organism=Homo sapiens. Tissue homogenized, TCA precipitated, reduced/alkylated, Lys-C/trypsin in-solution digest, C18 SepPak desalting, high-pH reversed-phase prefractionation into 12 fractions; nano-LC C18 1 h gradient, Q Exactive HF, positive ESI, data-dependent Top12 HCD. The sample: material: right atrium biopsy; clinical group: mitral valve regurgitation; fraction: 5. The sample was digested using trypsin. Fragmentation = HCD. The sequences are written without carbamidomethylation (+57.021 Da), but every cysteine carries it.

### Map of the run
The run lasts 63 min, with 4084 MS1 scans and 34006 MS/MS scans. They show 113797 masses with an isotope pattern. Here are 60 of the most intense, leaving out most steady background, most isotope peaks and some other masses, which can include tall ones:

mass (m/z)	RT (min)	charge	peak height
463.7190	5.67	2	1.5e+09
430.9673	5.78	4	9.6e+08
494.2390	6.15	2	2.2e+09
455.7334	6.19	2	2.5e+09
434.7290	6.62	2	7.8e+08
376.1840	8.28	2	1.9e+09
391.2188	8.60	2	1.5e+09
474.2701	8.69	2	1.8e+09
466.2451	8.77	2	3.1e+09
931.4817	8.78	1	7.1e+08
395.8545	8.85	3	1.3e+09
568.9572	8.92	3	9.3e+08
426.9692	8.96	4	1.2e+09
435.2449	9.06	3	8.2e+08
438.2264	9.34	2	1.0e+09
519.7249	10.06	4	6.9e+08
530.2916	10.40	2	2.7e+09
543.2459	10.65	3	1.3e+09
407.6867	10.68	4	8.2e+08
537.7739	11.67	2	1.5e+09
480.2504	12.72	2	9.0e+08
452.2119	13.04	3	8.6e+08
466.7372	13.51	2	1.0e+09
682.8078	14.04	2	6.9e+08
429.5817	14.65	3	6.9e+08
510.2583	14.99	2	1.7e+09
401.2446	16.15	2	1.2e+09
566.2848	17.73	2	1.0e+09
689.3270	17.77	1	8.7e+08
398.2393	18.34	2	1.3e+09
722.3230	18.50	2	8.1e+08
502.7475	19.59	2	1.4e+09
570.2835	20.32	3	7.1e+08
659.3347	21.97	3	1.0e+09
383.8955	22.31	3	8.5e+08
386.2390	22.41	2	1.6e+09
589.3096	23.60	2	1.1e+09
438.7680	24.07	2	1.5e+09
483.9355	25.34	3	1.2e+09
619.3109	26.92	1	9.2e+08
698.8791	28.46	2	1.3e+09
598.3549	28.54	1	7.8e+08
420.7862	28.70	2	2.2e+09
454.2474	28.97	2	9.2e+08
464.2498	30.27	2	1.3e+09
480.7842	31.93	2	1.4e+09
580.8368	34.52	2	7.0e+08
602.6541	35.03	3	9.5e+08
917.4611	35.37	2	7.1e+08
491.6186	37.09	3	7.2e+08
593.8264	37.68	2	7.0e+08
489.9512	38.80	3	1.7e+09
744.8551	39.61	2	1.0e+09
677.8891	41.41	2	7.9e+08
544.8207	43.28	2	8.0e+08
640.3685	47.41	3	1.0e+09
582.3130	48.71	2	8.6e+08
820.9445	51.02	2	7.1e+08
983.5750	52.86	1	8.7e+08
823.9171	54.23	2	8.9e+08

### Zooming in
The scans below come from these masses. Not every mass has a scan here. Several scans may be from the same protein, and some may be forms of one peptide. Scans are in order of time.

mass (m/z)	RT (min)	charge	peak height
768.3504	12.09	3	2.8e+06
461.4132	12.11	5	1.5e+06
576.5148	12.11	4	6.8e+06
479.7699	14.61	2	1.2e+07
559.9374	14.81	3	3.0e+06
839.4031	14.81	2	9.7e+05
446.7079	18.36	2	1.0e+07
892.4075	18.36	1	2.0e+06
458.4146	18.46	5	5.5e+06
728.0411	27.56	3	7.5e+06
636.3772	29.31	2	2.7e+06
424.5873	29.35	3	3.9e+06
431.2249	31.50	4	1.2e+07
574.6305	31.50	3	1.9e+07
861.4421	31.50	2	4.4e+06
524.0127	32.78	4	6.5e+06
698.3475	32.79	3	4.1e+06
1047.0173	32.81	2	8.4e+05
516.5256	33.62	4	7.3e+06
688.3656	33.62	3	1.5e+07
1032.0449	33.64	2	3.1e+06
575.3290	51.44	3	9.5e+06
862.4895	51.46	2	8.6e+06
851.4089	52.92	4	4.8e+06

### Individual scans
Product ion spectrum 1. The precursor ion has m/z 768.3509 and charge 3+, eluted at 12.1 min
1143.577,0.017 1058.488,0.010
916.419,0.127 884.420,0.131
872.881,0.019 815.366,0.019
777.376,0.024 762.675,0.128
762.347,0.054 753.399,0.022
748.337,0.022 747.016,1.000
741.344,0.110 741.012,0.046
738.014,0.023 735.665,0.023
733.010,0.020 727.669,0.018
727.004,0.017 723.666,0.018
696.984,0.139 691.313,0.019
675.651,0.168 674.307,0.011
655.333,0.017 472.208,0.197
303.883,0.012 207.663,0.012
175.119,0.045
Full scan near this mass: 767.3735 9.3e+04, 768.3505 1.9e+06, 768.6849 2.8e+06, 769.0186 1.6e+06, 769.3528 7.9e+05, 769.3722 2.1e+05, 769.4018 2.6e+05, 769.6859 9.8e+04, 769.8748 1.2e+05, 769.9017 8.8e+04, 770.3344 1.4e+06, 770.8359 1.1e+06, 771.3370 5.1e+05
Fragment assignments: 175.119 = y(1)+; 472.208 = y(3)+; 815.366 = y(14)++; 872.881 = y(15)++; 696.984 = y(18)+++; 674.307 = b(6)+; 1058.488 = b(10)+; 916.419 = b(17)++; 747.016 = prec-CH4SO+++; 762.347 = prec-H2O+++; 762.675 = prec-NH3+++
What it could be:
- VDSTRDQAANLM[Oxidation]ANRGDHCR (fairly confident, 90%)
Protein: Dystrophin (DMD, P11532)

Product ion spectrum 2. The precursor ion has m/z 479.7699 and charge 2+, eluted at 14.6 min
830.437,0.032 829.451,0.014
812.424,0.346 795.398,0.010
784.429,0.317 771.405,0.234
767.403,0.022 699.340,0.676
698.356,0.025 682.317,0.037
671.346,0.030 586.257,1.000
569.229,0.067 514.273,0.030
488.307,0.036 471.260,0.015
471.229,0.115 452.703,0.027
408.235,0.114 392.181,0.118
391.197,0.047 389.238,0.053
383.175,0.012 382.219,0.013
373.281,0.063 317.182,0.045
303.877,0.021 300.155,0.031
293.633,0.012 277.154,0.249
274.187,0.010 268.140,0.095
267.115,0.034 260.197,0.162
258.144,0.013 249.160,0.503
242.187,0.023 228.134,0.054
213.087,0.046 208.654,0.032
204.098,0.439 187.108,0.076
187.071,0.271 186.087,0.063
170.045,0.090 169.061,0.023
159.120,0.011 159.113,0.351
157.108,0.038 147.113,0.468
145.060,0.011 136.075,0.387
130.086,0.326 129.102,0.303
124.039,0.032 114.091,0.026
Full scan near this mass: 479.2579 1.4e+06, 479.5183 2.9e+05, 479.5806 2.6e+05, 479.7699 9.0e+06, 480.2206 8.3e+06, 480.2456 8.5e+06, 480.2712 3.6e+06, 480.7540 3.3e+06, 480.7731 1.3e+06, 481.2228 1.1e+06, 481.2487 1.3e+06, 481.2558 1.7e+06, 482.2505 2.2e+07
Fragment assignments: 147.113 = y(1)+; 260.197 = y(2)+; 373.281 = y(3)+; 488.307 = y(4)+; 471.229 = b(4)+; 586.257 = b(5)+; 293.633 = b(5)++; 699.340 = b(6)+; 812.424 = b(7)+; 129.102 = y(1)-H2O+; 130.086 = y(1)-NH3+; 242.187 = y(2)-H2O+; 268.140 = b(2)-NH3+; 569.229 = b(5)-NH3+; 682.317 = b(6)-NH3+; 795.398 = b(7)-NH3+; 671.346 = a(6)+; 784.429 = a(7)+; 471.260 = prec-NH3++; 187.071 = internal-AD
What it could be:
- RQADDLLK (confident, 99%)
Protein: Dystrophin (DMD, P11532)

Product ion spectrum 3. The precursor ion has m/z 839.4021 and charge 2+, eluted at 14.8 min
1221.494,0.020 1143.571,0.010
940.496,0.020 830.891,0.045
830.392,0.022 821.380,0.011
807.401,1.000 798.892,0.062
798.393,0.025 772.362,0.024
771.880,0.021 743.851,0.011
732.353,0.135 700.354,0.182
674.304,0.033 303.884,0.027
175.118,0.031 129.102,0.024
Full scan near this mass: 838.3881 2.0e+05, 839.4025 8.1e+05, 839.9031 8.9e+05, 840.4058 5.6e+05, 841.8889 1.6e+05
Fragment assignments: 175.118 = y(1)+; 732.353 = y(13)++; 674.304 = b(6)+; 940.496 = y(9)-CH4SO+; 700.354 = y(13)-CH4SO++; 807.401 = prec-CH4SO++; 830.392 = prec-H2O++; 830.891 = prec-NH3++
What it could be:
- VDSTRDQAANLM[Oxidation]ANR (tentative, 60%)
- none of these (tentative, 40%)
Protein: Dystrophin (DMD, P11532), if the peptide is right

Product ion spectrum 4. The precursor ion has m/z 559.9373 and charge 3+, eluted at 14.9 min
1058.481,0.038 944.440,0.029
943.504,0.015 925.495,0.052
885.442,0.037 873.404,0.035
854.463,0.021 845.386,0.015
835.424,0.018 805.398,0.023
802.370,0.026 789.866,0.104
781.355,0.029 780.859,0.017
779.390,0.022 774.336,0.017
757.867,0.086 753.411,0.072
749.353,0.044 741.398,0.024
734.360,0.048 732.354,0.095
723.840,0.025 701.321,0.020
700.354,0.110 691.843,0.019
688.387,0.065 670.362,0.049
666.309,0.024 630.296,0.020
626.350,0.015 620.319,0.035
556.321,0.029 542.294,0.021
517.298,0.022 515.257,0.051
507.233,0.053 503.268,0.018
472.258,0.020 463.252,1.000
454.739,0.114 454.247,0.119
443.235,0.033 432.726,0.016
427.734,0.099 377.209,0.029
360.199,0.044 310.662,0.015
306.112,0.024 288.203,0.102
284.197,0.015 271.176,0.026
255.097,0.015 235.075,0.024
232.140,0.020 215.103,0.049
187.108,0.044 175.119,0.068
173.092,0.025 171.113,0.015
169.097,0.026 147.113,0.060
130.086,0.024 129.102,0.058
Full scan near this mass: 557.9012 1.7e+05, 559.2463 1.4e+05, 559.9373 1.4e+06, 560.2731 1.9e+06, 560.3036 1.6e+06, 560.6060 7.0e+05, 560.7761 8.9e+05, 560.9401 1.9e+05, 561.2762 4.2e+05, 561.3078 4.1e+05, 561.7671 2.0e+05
Fragment assignments: 175.119 = y(1)+; 360.199 = y(3)+; 507.233 = y(4)+; 620.319 = y(5)+; 310.662 = y(5)++; 734.360 = y(6)+; 805.398 = y(7)+; 732.354 = y(13)++; 789.866 = y(14)++; 215.103 = b(2)+; 802.370 = b(7)+; 873.404 = b(8)+; 944.440 = b(9)+; 1058.481 = b(10)+; 443.235 = y(4)-CH4SO+; 556.321 = y(5)-CH4SO+; 670.362 = y(6)-CH4SO+; 741.398 = y(7)-CH4SO+; 700.354 = y(13)-CH4SO++; 723.840 = y(13)-NH3++; 757.867 = y(14)-CH4SO++; 780.859 = y(14)-H2O++; 781.355 = y(14)-NH3++; 187.108 = a(2)+
What it could be:
- VDSTRDQAANLM[Oxidation]ANR (confident, 99%)
Protein: Dystrophin (DMD, P11532)

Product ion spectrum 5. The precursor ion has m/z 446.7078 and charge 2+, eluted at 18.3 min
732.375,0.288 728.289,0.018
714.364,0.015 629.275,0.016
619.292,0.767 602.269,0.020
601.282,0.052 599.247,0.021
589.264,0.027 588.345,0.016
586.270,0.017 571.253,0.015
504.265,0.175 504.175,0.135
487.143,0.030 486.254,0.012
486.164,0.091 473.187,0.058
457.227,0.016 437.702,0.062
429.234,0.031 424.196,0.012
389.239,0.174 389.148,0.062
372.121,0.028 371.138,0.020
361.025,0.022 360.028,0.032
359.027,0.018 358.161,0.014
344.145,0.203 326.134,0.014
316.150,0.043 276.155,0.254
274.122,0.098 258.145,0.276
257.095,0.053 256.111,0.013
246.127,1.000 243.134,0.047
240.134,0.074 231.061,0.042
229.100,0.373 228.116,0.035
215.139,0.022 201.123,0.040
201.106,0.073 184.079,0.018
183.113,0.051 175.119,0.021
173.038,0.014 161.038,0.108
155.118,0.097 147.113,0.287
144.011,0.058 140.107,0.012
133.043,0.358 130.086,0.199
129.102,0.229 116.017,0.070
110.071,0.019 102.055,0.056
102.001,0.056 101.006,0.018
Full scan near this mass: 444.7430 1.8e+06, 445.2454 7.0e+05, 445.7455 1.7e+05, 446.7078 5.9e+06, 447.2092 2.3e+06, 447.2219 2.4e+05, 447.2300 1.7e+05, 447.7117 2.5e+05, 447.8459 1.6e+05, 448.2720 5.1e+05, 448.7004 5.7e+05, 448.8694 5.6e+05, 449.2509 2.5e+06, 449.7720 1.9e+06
Fragment assignments: 147.113 = y(1)+; 276.155 = y(2)+; 389.239 = y(3)+; 504.265 = y(4)+; 619.292 = y(5)+; 732.375 = y(6)+; 274.122 = b(2)+; 389.148 = b(3)+; 504.175 = b(4)+; 129.102 = y(1)-H2O+; 130.086 = y(1)-NH3+; 258.145 = y(2)-H2O+; 486.254 = y(4)-H2O+; 601.282 = y(5)-H2O+; 602.269 = y(5)-NH3+; 714.364 = y(6)-H2O+; 256.111 = b(2)-H2O+; 371.138 = b(3)-H2O+; 486.164 = b(4)-H2O+; 599.247 = b(5)-H2O+; 728.289 = b(6)-H2O+; 133.043 = a(1)+; 246.127 = a(2)+; 437.702 = prec-H2O++; 215.139 = internal-IE-CO; 231.061 = internal-DD; 243.134 = internal-IE; 344.145 = internal-LDD; 358.161 = internal-DIE; 457.227 = internal-LDDI; 473.187 = internal-DDIE; 102.055 = immonium E
What it could be:
- CLDDIEK (confident, 99%)
Protein: Dystrophin (DMD, P11532)

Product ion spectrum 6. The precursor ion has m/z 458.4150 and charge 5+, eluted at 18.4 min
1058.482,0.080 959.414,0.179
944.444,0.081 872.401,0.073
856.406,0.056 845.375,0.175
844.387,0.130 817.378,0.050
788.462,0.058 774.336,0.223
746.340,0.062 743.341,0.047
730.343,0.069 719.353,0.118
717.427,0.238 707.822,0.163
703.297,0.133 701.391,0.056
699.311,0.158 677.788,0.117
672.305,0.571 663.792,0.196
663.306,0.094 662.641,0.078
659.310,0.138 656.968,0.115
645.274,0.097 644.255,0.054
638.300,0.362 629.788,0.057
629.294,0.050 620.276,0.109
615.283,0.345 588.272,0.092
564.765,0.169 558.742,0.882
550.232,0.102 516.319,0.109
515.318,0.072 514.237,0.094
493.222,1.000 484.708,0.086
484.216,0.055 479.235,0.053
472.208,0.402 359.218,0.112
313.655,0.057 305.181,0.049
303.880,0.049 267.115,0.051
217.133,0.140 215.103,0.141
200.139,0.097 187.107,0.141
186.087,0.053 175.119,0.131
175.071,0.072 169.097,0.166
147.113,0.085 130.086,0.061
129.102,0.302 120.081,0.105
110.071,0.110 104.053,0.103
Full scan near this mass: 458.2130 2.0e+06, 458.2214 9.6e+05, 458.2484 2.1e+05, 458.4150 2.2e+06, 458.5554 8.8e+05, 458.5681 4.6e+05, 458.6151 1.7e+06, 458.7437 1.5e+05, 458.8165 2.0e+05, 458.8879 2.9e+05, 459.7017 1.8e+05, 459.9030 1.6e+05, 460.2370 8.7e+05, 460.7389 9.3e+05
Fragment assignments: 175.119 = y(1)+; 472.208 = y(3)+; 644.255 = y(5)+; 493.222 = y(8)++; 558.742 = y(9)++; 615.283 = y(10)++; 672.305 = y(11)++; 707.822 = y(12)++; 743.341 = y(13)++; 662.641 = y(17)+++; 215.103 = b(2)+; 944.444 = b(9)+; 1058.482 = b(10)+; 484.216 = y(8)-H2O++; 484.708 = y(8)-NH3++; 550.232 = y(9)-NH3++; 663.306 = y(11)-H2O++; 663.792 = y(11)-NH3++; 699.311 = y(12)-NH3++; 187.107 = a(2)+; 186.087 = internal-AN; 104.053 = immonium M; 110.071 = immonium H
What it could be:
- VDSTRDQAANLMANRGDHCR with an M+1 precursor (confident, 99%)
Protein: Dystrophin (DMD, P11532)

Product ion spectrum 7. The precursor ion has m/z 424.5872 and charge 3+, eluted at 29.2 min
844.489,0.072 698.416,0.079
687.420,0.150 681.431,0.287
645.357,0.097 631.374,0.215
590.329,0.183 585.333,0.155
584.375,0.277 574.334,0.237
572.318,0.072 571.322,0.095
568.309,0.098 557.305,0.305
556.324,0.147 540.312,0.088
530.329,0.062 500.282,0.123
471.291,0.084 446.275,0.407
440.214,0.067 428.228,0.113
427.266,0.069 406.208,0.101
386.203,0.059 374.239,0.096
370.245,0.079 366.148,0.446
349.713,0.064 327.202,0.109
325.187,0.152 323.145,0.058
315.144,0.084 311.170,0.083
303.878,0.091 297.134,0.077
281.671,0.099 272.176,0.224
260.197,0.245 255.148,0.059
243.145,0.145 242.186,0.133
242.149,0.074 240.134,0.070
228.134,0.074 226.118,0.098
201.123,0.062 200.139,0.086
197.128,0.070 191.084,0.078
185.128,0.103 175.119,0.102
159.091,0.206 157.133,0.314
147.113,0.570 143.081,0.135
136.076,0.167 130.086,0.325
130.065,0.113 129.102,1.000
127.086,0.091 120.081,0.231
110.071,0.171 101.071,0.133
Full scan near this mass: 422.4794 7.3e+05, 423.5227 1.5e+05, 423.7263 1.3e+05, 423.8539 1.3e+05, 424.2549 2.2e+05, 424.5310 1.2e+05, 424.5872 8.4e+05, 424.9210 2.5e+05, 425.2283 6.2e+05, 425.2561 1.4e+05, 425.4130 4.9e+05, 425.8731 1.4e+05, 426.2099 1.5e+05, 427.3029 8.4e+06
Fragment assignments: 147.113 = y(1)+; 260.197 = y(2)+; 446.275 = y(3)+; 574.334 = y(4)+; 687.420 = y(5)+; 242.186 = b(2)+; 370.245 = b(3)+; 471.291 = b(4)+; 585.333 = b(5)+; 698.416 = b(6)+; 349.713 = b(6)++; 129.102 = y(1)-H2O+; 130.086 = y(1)-NH3+; 556.324 = y(4)-H2O+; 557.305 = y(4)-NH3+; 571.322 = y(9)-NH3++; 568.309 = b(5)-NH3+; 428.228 = internal-LQW; 101.071 = immonium Q; 159.091 = immonium W
What it could be:
- LKQTNLQWIK (confident, 99%)
Protein: Dystrophin (DMD, P11532)

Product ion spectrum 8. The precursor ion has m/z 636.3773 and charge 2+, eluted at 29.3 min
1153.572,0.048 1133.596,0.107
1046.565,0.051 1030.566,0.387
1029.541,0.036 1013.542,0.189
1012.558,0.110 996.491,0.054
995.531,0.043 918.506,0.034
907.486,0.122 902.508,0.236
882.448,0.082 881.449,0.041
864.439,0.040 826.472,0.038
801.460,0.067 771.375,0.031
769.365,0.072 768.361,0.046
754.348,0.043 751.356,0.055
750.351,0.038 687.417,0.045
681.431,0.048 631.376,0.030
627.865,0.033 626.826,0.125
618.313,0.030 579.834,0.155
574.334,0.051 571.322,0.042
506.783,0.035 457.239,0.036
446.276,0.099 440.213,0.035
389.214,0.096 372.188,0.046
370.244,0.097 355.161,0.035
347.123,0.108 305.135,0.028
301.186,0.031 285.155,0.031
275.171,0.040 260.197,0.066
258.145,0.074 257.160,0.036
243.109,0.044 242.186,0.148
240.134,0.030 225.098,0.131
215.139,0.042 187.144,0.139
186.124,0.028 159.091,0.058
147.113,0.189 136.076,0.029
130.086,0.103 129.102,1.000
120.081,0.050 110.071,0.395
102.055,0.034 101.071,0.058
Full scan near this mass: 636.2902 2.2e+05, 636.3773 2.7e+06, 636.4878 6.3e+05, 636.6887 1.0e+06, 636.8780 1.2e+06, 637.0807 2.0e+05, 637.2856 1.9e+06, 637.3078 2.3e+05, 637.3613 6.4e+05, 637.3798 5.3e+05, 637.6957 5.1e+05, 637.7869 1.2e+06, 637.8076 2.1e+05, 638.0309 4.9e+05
The same neutral mass as scan 7, at another charge and at about the same time. Recurring here: that scan's b(2)+, b(3)+, y(1)+, y(2)+, y(3)+, y(4)+ and y(5)+.
Fragment assignments: 147.113 = y(1)+; 260.197 = y(2)+; 446.276 = y(3)+; 574.334 = y(4)+; 687.417 = y(5)+; 801.460 = y(6)+; 902.508 = y(7)+; 1030.566 = y(8)+; 579.834 = y(9)++; 242.186 = b(2)+; 370.244 = b(3)+; 826.472 = b(7)+; 1012.558 = b(8)+; 506.783 = b(8)++; 129.102 = y(1)-H2O+; 130.086 = y(1)-NH3+; 1013.542 = y(8)-NH3+; 571.322 = y(9)-NH3++; 995.531 = b(8)-NH3+; 627.865 = prec-NH3++; 457.239 = internal-QTNL; 101.071 = immonium Q; 159.091 = immonium W
What it could be:
- LKQTNLQWIK (confident, 99%)
Protein: Dystrophin (DMD, P11532)

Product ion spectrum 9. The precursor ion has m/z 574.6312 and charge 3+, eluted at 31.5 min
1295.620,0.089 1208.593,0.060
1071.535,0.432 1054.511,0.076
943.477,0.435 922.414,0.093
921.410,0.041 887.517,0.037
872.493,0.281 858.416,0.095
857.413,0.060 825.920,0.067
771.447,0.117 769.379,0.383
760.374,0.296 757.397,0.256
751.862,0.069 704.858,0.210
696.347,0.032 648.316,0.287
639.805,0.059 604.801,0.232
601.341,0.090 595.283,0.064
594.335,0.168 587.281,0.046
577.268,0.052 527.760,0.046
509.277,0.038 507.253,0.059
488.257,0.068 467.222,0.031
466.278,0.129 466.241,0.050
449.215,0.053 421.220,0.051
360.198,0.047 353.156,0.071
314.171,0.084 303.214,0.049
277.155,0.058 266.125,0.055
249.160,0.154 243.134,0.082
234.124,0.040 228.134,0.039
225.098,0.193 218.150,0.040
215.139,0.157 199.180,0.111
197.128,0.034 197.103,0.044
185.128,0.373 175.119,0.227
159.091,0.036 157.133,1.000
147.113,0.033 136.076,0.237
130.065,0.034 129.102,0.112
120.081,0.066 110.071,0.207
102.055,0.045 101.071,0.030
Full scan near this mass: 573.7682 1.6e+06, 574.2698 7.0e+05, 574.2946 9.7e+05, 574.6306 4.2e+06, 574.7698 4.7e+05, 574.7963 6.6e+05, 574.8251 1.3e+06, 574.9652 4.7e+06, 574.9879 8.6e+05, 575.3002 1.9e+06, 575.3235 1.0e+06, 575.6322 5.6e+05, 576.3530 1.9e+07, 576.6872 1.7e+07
Fragment assignments: 175.119 = y(1)+; 303.214 = y(2)+; 466.278 = y(3)+; 594.335 = y(4)+; 757.397 = y(5)+; 943.477 = y(6)+; 1071.535 = y(7)+; 1208.593 = y(8)+; 604.801 = y(8)++; 1295.620 = y(9)+; 648.316 = y(9)++; 704.858 = y(10)++; 769.379 = y(11)++; 825.920 = y(12)++; 185.128 = b(2)+; 314.171 = b(3)+; 1054.511 = y(7)-NH3+; 527.760 = y(7)-NH3++; 639.805 = y(9)-NH3++; 696.347 = y(10)-NH3++; 760.374 = y(11)-H2O++; 157.133 = a(2)+; 197.103 = internal-SH-CO; 215.139 = internal-LE-CO; 225.098 = internal-SH; 243.134 = internal-LE; 266.125 = internal-HQ; 353.156 = internal-SHQ; 466.241 = internal-ISHQ; 467.222 = internal-EISH; 101.071 = immonium Q; 102.055 = immonium E; 110.071 = immonium H; 136.076 = immonium Y; 159.091 = immonium W
What it could be:
- ALEISHQWYQYKR (confident, 99%)
Protein: Dystrophin (DMD, P11532)

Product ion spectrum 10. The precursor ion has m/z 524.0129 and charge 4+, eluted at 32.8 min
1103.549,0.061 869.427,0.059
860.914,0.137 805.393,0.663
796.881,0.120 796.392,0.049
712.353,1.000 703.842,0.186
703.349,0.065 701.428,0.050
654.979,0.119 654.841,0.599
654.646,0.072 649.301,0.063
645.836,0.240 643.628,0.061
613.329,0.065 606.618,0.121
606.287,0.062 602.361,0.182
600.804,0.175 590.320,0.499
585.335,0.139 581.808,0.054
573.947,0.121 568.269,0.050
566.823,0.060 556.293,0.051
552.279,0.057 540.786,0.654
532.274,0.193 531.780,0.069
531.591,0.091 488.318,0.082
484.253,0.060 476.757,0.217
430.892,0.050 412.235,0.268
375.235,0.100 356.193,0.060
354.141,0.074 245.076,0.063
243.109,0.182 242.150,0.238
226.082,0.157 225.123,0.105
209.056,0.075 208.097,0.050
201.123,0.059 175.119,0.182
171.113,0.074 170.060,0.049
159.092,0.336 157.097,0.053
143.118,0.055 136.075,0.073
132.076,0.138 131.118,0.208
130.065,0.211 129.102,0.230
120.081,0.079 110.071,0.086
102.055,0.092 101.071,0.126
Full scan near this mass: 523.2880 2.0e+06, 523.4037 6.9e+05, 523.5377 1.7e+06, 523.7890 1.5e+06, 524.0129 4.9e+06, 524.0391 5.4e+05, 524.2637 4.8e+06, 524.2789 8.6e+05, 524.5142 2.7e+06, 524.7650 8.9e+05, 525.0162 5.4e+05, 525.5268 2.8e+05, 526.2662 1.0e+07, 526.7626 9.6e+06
Fragment assignments: 175.119 = y(1)+; 412.235 = y(6)++; 476.757 = y(7)++; 540.786 = y(8)++; 590.320 = y(9)++; 654.841 = y(10)++; 712.353 = y(11)++; 805.393 = y(12)++; 869.427 = y(13)++; 242.150 = b(2)+; 356.193 = b(3)+; 484.253 = b(4)+; 556.293 = y(4)-NH3+; 531.780 = y(8)-H2O++; 532.274 = y(8)-NH3++; 581.808 = y(9)-NH3++; 645.836 = y(10)-H2O++; 703.349 = y(11)-H2O++; 703.842 = y(11)-NH3++; 796.392 = y(12)-H2O++; 796.881 = y(12)-NH3++; 860.914 = y(13)-NH3++; 225.123 = b(2)-NH3+; 243.109 = internal-QN; 245.076 = internal-DE; 101.071 = immonium Q; 102.055 = immonium E; 110.071 = immonium H; 159.092 = immonium W
What it could be:
- IQNQWDEVQEHLQNRR (confident, 99%)
Protein: Dystrophin (DMD, P11532)
Likely interfering peptide: KISSPTGSKDLQM[Oxidation]VNISLR/4 at m/z 523.29, with 375.235 = y(3)+; 488.318 = y(4)+; 602.361 = y(5)+; 701.428 = y(6)+

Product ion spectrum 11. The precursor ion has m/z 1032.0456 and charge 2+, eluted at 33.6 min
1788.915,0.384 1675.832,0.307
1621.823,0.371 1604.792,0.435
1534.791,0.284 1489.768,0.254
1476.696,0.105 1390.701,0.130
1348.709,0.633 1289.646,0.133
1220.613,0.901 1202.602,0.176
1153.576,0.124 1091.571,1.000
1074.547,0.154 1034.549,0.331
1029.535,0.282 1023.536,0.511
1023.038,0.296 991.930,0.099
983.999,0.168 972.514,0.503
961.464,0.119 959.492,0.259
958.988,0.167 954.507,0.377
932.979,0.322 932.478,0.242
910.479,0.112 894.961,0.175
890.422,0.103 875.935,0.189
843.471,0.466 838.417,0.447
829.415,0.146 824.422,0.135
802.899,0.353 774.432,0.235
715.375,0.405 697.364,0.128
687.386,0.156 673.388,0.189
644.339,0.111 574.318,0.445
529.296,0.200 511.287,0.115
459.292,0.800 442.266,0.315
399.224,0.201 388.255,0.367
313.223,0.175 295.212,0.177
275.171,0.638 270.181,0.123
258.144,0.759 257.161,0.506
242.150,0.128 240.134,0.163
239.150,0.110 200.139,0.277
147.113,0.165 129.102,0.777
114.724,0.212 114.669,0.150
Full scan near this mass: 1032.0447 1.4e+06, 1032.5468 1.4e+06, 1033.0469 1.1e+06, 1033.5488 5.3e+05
Fragment assignments: 147.113 = y(1)+; 275.171 = y(2)+; 388.255 = y(3)+; 459.292 = y(4)+; 574.318 = y(5)+; 673.388 = y(6)+; 774.432 = y(7)+; 1034.549 = y(9)+; 1091.571 = y(10)+; 1220.613 = y(11)+; 1348.709 = y(12)+; 1534.791 = y(13)+; 1621.823 = y(14)+; 875.935 = y(15)++; 932.478 = y(16)++; 200.139 = b(2)+; 313.223 = b(3)+; 442.266 = b(4)+; 529.296 = b(5)+; 715.375 = b(6)+; 843.471 = b(7)+; 972.514 = b(8)+; 1029.535 = b(9)+; 1289.646 = b(11)+; 1390.701 = b(12)+; 1489.768 = b(13)+; 1604.792 = b(14)+; 802.899 = b(14)++; 1675.832 = b(15)+; 838.417 = b(15)++; 1788.915 = b(16)+; 894.961 = b(16)++; 958.988 = b(17)++; 129.102 = y(1)-H2O+; 257.161 = y(2)-H2O+; 258.144 = y(2)-NH3+; 1074.547 = y(10)-NH3+; 1202.602 = y(11)-H2O+; 295.212 = b(3)-H2O+; 511.287 = b(5)-H2O+; 697.364 = b(6)-H2O+; 954.507 = b(8)-H2O+; 829.415 = b(15)-H2O++; 687.386 = a(6)+; 1023.038 = prec-H2O++; 1023.536 = prec-NH3++; 242.150 = internal-IQ; 399.224 = internal-VDAI; 932.979 = y(16)++ isotope; 959.492 = b(17)++ isotope
What it could be:
- AKLESWKEGPYTVDAIQK (confident, 99%)
Protein: Dystrophin (DMD, P11532)

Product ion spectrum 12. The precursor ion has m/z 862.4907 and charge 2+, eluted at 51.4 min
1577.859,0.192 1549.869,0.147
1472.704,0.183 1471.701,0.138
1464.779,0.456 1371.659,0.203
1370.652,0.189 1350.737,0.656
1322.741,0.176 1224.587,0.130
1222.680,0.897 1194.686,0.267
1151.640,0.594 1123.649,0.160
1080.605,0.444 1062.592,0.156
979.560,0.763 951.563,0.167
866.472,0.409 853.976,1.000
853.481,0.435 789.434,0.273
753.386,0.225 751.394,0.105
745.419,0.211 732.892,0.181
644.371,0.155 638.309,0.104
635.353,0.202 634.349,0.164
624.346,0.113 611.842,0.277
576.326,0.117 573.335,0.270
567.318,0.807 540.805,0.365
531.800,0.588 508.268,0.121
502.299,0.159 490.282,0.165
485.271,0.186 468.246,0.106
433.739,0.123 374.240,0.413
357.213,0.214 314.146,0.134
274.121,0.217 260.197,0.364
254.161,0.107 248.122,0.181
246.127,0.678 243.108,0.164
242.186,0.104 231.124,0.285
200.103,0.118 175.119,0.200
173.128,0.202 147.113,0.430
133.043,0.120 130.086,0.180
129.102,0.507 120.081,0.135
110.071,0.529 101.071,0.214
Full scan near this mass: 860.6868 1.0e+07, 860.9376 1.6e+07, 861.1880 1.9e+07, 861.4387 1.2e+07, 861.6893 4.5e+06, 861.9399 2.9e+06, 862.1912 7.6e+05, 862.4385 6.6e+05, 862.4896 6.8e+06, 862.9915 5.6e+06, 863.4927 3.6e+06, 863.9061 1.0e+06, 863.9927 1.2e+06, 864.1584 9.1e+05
Fragment assignments: 147.113 = y(1)+; 260.197 = y(2)+; 374.240 = y(3)+; 502.299 = y(4)+; 573.335 = y(5)+; 644.371 = y(6)+; 745.419 = y(7)+; 254.161 = b(2)+; 624.346 = b(5)+; 753.386 = b(6)+; 866.472 = b(7)+; 433.739 = b(7)++; 979.560 = b(8)+; 490.282 = b(8)++; 1080.605 = b(9)+; 540.805 = b(9)++; 1151.640 = b(10)+; 576.326 = b(10)++; 1222.680 = b(11)+; 611.842 = b(11)++; 1350.737 = b(12)+; 1464.779 = b(13)+; 732.892 = b(13)++; 1577.859 = b(14)+; 789.434 = b(14)++; 129.102 = y(1)-H2O+; 130.086 = y(1)-NH3+; 242.186 = y(2)-H2O+; 357.213 = y(3)-NH3+; 485.271 = y(4)-NH3+; 1549.869 = y(14)-H2O+; 1062.592 = b(9)-H2O+; 531.800 = b(9)-H2O++; 567.318 = b(10)-H2O++; 951.563 = a(8)+; 1123.649 = a(10)+; 1194.686 = a(11)+; 1322.741 = a(12)+; 853.481 = prec-H2O++; 853.976 = prec-NH3++; 200.103 = internal-AQ; 243.108 = internal-QN; 314.146 = internal-AQN; 468.246 = internal-PQLE; 101.071 = immonium Q
What it could be:
- RPQLEELITAAQNLK (confident, 99%)
Protein: Dystrophin (DMD, P11532)

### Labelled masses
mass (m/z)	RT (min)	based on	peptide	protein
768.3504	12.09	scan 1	VDSTRDQAANLM[Oxidation]ANRGDHCR	DMD
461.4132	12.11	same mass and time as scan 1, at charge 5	VDSTRDQAANLM[Oxidation]ANRGDHCR	DMD
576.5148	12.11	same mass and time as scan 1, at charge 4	VDSTRDQAANLM[Oxidation]ANRGDHCR	DMD
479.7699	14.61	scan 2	RQADDLLK	DMD
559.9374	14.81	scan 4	VDSTRDQAANLM[Oxidation]ANR	DMD
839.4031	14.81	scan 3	VDSTRDQAANLM[Oxidation]ANR (uncertain)	DMD, if the peptide is right
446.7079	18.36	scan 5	CLDDIEK	DMD
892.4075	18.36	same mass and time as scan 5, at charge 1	CLDDIEK	DMD
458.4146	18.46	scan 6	VDSTRDQAANLMANRGDHCR with an M+1 precursor	DMD
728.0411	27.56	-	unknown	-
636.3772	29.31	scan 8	LKQTNLQWIK	DMD
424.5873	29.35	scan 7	LKQTNLQWIK	DMD
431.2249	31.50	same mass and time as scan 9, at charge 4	ALEISHQWYQYKR	DMD
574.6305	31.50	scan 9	ALEISHQWYQYKR	DMD
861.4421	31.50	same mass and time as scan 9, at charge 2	ALEISHQWYQYKR	DMD
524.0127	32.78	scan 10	IQNQWDEVQEHLQNRR	DMD
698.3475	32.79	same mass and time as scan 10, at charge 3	IQNQWDEVQEHLQNRR	DMD
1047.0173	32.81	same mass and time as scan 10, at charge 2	IQNQWDEVQEHLQNRR	DMD
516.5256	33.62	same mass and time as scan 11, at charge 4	AKLESWKEGPYTVDAIQK	DMD
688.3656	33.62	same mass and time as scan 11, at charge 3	AKLESWKEGPYTVDAIQK	DMD
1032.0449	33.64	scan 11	AKLESWKEGPYTVDAIQK	DMD
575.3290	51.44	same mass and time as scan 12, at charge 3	RPQLEELITAAQNLK	DMD
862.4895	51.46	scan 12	RPQLEELITAAQNLK	DMD
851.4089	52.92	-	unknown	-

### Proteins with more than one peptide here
- Scans 1, 2, 4, 5, 6, 7, 8, 9, 10, 11 and 12: 9 peptides of Dystrophin (DMD, P11532). These scans cover residues 1731-1750, 1872-1898, 2295-2304, 2524-2538, 2557-2572 and 2601-2618 of its 3685 residues. Scan 3 may belong here too.